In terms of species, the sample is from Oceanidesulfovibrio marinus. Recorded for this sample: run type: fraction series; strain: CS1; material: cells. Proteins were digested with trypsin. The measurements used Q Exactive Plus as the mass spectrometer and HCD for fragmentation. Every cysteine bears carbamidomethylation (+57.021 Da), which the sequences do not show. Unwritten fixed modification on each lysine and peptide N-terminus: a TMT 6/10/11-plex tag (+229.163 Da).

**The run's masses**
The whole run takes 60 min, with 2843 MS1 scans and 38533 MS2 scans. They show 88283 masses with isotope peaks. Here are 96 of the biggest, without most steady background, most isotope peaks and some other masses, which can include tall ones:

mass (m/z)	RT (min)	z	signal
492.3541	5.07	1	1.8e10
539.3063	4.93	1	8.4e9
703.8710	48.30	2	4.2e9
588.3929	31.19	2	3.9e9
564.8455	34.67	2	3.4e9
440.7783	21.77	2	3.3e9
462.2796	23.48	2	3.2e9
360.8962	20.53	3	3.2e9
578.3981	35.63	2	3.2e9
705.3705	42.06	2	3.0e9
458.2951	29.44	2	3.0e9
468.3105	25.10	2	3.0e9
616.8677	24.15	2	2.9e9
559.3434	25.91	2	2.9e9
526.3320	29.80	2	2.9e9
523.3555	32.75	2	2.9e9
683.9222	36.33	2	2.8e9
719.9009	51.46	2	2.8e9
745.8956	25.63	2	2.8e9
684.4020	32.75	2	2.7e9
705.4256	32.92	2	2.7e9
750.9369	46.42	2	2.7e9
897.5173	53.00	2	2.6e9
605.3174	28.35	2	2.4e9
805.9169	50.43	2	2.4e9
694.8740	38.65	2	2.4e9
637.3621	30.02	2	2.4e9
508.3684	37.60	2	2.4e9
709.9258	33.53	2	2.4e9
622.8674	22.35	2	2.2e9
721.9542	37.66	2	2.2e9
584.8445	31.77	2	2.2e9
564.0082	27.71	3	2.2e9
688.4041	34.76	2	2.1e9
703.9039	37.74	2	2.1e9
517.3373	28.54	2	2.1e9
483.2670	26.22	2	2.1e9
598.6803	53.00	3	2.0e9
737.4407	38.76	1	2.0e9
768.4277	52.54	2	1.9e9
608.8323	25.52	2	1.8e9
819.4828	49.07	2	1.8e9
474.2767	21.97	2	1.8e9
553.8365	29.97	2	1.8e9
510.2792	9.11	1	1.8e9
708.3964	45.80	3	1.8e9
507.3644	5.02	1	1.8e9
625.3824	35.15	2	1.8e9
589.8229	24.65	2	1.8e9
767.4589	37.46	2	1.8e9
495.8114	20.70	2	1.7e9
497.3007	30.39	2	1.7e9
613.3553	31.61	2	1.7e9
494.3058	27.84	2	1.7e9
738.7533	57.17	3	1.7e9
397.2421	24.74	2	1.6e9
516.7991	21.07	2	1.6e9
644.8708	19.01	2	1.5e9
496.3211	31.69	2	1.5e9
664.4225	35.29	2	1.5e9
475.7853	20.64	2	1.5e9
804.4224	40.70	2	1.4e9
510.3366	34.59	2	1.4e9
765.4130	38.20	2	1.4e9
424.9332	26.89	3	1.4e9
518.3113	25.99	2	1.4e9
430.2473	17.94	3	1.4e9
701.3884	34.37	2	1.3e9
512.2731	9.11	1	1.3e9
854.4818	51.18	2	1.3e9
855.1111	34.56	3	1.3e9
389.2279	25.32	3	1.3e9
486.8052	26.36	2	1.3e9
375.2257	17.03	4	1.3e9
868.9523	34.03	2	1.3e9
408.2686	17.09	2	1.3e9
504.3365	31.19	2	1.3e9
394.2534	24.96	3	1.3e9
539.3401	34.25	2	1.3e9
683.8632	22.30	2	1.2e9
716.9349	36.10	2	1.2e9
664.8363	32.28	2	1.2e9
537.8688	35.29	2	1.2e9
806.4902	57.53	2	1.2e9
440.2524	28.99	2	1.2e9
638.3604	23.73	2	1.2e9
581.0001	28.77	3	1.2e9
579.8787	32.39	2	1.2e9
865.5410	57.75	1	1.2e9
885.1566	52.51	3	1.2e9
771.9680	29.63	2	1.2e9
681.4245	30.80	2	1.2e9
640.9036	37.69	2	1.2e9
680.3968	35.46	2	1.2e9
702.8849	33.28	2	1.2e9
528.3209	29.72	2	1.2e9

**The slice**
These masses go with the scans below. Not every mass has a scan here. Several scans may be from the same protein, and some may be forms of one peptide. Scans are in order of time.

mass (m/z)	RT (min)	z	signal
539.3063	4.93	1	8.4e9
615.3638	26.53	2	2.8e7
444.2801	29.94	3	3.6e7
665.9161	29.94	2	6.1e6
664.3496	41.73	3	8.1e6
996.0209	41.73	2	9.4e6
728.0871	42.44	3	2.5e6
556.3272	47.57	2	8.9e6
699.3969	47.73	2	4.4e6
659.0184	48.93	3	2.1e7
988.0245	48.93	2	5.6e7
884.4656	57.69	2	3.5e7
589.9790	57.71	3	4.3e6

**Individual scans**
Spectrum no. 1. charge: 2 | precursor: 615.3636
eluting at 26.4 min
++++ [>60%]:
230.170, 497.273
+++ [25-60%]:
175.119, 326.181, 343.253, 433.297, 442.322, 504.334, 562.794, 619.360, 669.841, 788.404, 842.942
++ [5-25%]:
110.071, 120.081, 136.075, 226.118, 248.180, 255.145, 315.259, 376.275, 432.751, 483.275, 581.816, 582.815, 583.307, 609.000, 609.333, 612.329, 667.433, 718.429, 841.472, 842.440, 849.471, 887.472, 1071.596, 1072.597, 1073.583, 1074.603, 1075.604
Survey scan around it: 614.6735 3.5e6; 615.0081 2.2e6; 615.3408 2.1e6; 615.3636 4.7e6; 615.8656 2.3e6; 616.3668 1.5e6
Match: IVPQYQPR (prob. 99%)
Source protein: Glutamate--tRNA ligase (gltX, A0ABX6NET2)
Matched peaks:
ion	m/z
imm Y	136.075
y1	175.119
tag ion	230.170
y2-NH3	255.145
a1	315.259
b1	343.253
b2	442.322
b4	667.433
y6	788.404
y7	887.472

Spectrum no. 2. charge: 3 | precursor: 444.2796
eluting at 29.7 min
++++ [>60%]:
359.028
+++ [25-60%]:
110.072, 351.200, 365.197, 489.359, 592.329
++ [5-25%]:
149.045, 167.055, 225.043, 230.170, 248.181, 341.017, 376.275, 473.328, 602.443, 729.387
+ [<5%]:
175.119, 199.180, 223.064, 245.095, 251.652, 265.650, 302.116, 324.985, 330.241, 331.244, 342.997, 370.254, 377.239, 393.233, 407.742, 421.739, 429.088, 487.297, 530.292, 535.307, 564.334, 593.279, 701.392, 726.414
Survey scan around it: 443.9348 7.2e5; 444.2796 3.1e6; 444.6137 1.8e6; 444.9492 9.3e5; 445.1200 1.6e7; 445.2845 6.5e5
Match: FTGGHLLK (prob. 99%)
Source protein: 3-phosphoshikimate 1-carboxyvinyltransferase (E8L03_09665, A0ABX6NGL2)
Matched peaks:
ion	m/z
imm H	110.072
tag ion	230.170
b5(2+)	365.197
y4(2+)	370.254
y1	376.275
b1	377.239
b6(2+)	421.739
y2	489.359
b3	535.307
a4	564.334
b4	592.329
y3	602.443
a5	701.392
b5	729.387

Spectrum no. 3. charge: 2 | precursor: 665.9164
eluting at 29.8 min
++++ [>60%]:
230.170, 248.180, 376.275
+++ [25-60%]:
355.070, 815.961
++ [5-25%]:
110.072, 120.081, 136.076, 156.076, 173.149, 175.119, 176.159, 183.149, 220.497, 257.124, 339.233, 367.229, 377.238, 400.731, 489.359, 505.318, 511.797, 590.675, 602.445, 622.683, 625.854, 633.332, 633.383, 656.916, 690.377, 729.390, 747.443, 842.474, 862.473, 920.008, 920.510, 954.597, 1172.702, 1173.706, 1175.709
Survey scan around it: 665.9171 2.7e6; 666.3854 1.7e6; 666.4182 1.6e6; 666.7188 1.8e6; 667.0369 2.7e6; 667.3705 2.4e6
Same neutral mass as scan 2, in a different charge state and at about the same time. Recurring here: scan 2's b1, b5, y1, y2 and y3.
Match: FTGGHLLK (prob. 99%)
Source protein: 3-phosphoshikimate 1-carboxyvinyltransferase (E8L03_09665, A0ABX6NGL2)
Matched peaks:
ion	m/z
imm H	110.072
imm F	120.081
tag ion	230.170
y1	376.275
b1	377.238
y2	489.359
y3	602.445
parent-H2O(2+)	656.916
b5	729.390
b6	842.474
y7	954.597

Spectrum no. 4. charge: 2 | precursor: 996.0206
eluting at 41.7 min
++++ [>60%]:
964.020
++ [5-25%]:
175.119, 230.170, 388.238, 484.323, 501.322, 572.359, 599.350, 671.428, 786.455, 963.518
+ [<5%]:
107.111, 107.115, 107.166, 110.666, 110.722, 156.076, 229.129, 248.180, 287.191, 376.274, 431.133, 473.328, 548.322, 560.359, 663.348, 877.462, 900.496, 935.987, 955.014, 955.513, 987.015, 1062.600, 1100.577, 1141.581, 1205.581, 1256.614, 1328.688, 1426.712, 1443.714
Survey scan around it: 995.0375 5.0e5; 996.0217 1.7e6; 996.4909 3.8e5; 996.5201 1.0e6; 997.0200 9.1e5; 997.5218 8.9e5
Match: GTIAVDNAELDDM[+15.9949]ILR (prob. 99%)
Source protein: Glutamate--tRNA ligase (gltX, A0ABX6NET2)
Matched peaks:
ion	m/z
y1	175.119
tag ion	230.170
b1	287.191
b2	388.238
a3	473.328
y4-CH4SO	484.323
b3	501.322
y4	548.322
b4	572.359
y5-CH4SO	599.350
y5	663.348
b5	671.428
b6	786.455
b7	900.496
parent-CH4SO(2+)	964.020
parent-H2O(2+)	987.015
b9	1100.577
y10-CH4SO	1141.581
y10	1205.581
y11-CH4SO	1256.614
b11	1328.688
y13-CH4SO	1426.712
b12	1443.714

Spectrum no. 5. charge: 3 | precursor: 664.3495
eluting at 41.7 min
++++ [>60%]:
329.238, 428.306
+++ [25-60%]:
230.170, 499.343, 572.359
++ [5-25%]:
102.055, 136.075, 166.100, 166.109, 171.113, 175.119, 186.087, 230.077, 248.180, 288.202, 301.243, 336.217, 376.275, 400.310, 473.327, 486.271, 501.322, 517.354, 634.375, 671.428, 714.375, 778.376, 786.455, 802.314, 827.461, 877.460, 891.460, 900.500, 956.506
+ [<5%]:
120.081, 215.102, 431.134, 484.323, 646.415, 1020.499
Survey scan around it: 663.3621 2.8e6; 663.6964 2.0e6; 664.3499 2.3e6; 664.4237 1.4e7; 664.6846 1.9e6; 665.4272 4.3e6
The same neutral mass as scan 4, at another charge and at about the same time. The peaks in common include scan 4's b3, b4, b5, b6, b7 and y1.
Match: GTIAVDNAELDDM[+15.9949]ILR (prob. 99%)
Source protein: Glutamate--tRNA ligase (gltX, A0ABX6NET2)
Matched peaks:
ion	m/z
imm E	102.055
y1	175.119
tag ion	230.170
y2	288.202
a3	473.327
y4-CH4SO	484.323
b3	501.322
b4	572.359
b5	671.428
y6-CH4SO	714.375
y6	778.376
b6	786.455
y7-CH4SO	827.461
y7	891.460
b7	900.500
y8-CH4SO	956.506
y8	1020.499
Probable second peptide in the scan: QYLAGDLSLGSNICDH, 3+, precursor 664.66. Ions: y3 431.134, b3 634.375, y7 802.314, b6 877.460

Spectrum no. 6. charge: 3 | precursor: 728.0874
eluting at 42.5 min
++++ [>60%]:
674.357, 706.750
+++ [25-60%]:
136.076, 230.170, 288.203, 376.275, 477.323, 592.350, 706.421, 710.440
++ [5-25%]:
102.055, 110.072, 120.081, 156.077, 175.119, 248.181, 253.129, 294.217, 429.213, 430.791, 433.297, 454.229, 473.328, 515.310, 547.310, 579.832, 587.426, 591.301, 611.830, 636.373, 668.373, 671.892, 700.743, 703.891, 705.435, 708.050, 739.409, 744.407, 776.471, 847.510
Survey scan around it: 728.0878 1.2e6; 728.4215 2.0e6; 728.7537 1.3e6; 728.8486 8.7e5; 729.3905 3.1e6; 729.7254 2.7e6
Match: KPM[+15.9949]FDELAALDTK (prob. 99%)
Source protein: 3-phosphoshikimate 1-carboxyvinyltransferase (E8L03_09665, A0ABX6NGL2)
Matched peaks:
ion	m/z
imm E	102.055
imm F	120.081
tag ion	230.170
b1(2+)	294.217
y1	376.275
y2	477.323
b5(2+)	547.310
b1	587.426
y3	592.350
b6(2+)	611.830
b7(2+)	668.373
b8(2+)	703.891
y4	705.435
parent-CH4SO(3+)	706.750
b9(2+)	739.409
y5	776.471
y6	847.510

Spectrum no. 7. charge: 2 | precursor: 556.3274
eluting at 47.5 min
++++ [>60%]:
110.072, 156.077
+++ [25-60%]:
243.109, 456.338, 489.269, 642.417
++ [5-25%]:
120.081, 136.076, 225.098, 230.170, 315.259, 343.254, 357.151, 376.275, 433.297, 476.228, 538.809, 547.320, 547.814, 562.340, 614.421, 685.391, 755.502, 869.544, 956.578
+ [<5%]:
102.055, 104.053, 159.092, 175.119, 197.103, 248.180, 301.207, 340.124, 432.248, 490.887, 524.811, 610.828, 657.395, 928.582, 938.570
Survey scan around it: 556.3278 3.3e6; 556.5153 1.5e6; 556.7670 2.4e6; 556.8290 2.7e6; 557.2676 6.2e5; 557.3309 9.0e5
Match: LLWLNSH (prob. 99%)
Source protein: Glutamate--tRNA ligase (gltX, A0ABX6NET2)
Matched peaks:
ion	m/z
imm H	110.072
y1	156.077
imm W	159.092
y2-H2O	225.098
tag ion	230.170
y2	243.109
a1	315.259
y3-NH3	340.124
b1	343.254
y3	357.151
b2	456.338
parent-H2O(2+)	547.320
parent-NH3(2+)	547.814
a3	614.421
b3	642.417
b4	755.502
b5	869.544
a6	928.582
b6-H2O	938.570
b6	956.578

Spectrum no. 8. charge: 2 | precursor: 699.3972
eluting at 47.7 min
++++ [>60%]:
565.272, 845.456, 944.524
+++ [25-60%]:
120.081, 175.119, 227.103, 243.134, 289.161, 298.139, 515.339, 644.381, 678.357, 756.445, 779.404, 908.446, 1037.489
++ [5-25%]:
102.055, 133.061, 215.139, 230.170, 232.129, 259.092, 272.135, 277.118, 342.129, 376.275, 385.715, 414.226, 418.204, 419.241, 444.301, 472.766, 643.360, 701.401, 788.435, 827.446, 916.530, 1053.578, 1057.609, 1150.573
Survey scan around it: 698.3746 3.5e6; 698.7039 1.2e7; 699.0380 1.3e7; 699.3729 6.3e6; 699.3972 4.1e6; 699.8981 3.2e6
Match: NEGILPEALVN (prob. 75%) / something unlisted (prob. 25%)
Source protein: Glutamate--tRNA ligase (gltX, A0ABX6NET2), if the peptide is right
Matched peaks:
ion	m/z
imm E	102.055
y1	133.061
tag ion	230.170
y2	232.129
b4	643.360
b5	756.445
b8	1053.578

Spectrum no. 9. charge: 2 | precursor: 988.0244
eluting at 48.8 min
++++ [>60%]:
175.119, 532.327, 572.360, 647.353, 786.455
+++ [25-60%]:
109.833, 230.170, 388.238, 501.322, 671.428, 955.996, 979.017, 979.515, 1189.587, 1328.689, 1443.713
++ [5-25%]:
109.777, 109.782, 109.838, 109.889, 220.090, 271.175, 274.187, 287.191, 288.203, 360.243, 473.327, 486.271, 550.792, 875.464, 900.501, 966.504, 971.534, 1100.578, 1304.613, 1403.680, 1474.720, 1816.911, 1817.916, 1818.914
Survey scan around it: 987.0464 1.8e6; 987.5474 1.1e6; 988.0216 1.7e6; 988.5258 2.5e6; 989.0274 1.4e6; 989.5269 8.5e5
Against scan 4, the neutral mass is about 15.99 Da lighter. Recurring here: that scan's b4, b5, b6, b7, b9, b11, b12 and y1. Moved by the same mass: that scan's y4 to 532.327, y5 to 647.353, y10 to 1189.587.
Match: GTIAVDNAELDDMILR (prob. 99%)
Source protein: Glutamate--tRNA ligase (gltX, A0ABX6NET2)
Matched peaks:
ion	m/z
y1	175.119
tag ion	230.170
y2-NH3	271.175
b1	287.191
y2	288.203
a2	360.243
b2	388.238
a3	473.327
b3	501.322
y4	532.327
b4	572.360
y5	647.353
b5	671.428
b6	786.455
y7	875.464
b7	900.501
b8	971.534
parent-H2O(2+)	979.017
parent-NH3(2+)	979.515
b9	1100.578
y10	1189.587
y11	1304.613
b11	1328.689
y12	1403.680
b12	1443.713
y13	1474.720

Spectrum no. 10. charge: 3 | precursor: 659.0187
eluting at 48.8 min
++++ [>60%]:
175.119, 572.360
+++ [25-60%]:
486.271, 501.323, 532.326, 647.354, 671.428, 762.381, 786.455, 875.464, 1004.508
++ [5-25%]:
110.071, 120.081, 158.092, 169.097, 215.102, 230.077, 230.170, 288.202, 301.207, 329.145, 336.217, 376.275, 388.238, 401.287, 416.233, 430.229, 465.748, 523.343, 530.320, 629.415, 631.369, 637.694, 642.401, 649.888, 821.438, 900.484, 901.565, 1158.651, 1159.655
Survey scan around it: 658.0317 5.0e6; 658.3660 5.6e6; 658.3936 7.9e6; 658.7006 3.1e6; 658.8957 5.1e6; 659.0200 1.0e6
Same neutral mass as scan 9, in a different charge state and at about the same time. Recurring here: scan 9's b4, b5, b6, y1, y2, y4, y5 and y7.
Match: GTIAVDNAELDDMILR (prob. 99%)
Source protein: Glutamate--tRNA ligase (gltX, A0ABX6NET2)
Matched peaks:
ion	m/z
y1-NH3	158.092
y1	175.119
int. VD	215.102
int. DN	230.077
tag ion	230.170
y2	288.202
int. VDN	329.145
b2	388.238
y3	401.287
b3	501.323
y4	532.326
b4	572.360
y5	647.354
b5	671.428
y6	762.381
b6	786.455
y7	875.464
y8	1004.508

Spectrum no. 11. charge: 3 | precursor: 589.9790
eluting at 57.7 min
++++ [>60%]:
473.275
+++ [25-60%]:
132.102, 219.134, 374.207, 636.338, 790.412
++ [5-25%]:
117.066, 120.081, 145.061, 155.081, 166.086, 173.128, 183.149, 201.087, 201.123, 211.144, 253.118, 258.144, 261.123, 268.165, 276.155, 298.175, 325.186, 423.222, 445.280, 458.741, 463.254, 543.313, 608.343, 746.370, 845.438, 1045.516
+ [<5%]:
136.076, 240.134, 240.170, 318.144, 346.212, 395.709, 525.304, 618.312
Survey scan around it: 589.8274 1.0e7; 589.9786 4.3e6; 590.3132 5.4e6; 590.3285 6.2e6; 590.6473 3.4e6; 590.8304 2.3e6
Match: LDCAGVAELFPLSF (prob. 99%)
Source protein: 3-phosphoshikimate 1-carboxyvinyltransferase (E8L03_09665, A0ABX6NGL2)
Matched peaks:
ion	m/z
imm F	120.081
y1	166.086
y2	253.118
y4	463.254
b3	618.312
b5	746.370
b6	845.438
b8	1045.516

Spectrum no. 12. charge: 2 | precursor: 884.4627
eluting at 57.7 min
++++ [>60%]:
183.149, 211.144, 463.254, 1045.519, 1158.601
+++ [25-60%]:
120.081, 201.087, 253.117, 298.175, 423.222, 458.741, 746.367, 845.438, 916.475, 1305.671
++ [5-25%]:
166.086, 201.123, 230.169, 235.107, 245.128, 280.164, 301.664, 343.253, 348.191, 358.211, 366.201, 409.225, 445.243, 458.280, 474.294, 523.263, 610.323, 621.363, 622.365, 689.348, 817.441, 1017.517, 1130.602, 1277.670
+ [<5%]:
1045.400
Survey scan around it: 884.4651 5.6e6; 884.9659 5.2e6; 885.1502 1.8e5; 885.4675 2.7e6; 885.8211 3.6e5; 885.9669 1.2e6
Same neutral mass as scan 11, at another charge and at about the same time. The peaks in common include scan 11's b5, b6, b8, y1, y2 and y4.
Match: LDCAGVAELFPLSF (prob. 99%)
Source protein: 3-phosphoshikimate 1-carboxyvinyltransferase (E8L03_09665, A0ABX6NGL2)
Matched peaks:
ion	m/z
imm F	120.081
y1	166.086
int. PL-CO	183.149
int. AE	201.087
int. LS	201.123
int. PL	211.144
tag ion	230.169
y2-H2O	235.107
int. FP	245.128
y2	253.117
int. PLS-H2O	280.164
int. PLS	298.175
b1	343.253
y3-H2O	348.191
int. LFP	358.211
y3	366.201
y4-H2O	445.243
b2	458.280
y4	463.254
y5	610.323
b4	689.348
b5	746.367
a6	817.441
b6	845.438
b7	916.475
a8	1017.517
b8	1045.519
a9	1130.602
b9	1158.601
a10	1277.670
b10	1305.671

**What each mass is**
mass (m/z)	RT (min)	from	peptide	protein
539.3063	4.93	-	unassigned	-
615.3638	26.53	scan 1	IVPQYQPR	gltX
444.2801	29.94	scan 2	FTGGHLLK	3-phosphoshikimate 1-carboxyvinyltransferase (A0ABX6NGL2)
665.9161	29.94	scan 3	FTGGHLLK	3-phosphoshikimate 1-carboxyvinyltransferase (A0ABX6NGL2)
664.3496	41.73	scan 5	GTIAVDNAELDDM[+15.9949]ILR	gltX
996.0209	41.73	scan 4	GTIAVDNAELDDM[+15.9949]ILR	gltX
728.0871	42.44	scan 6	KPM[+15.9949]FDELAALDTK	3-phosphoshikimate 1-carboxyvinyltransferase (A0ABX6NGL2)
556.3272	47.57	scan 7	LLWLNSH	gltX
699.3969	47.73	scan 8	NEGILPEALVN (uncertain)	gltX, if the peptide is right
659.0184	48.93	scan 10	GTIAVDNAELDDMILR	gltX
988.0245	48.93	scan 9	GTIAVDNAELDDMILR	gltX
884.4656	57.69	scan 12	LDCAGVAELFPLSF	3-phosphoshikimate 1-carboxyvinyltransferase (A0ABX6NGL2)
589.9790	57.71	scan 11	LDCAGVAELFPLSF	3-phosphoshikimate 1-carboxyvinyltransferase (A0ABX6NGL2)

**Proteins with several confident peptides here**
- Scans 1, 4, 5, 7, 9 and 10: 3 peptides of Glutamate--tRNA ligase (gltX, A0ABX6NET2). These scans cover residues 161-176, 306-312 and 346-353 of its 468 residues. Scan 8 may belong here too.
- Scans 2, 3, 6, 11 and 12: 3 peptides of 3-phosphoshikimate 1-carboxyvinyltransferase (E8L03_09665, A0ABX6NGL2). These scans cover residues 27-39, 216-223 and 415-428 of its 562 residues.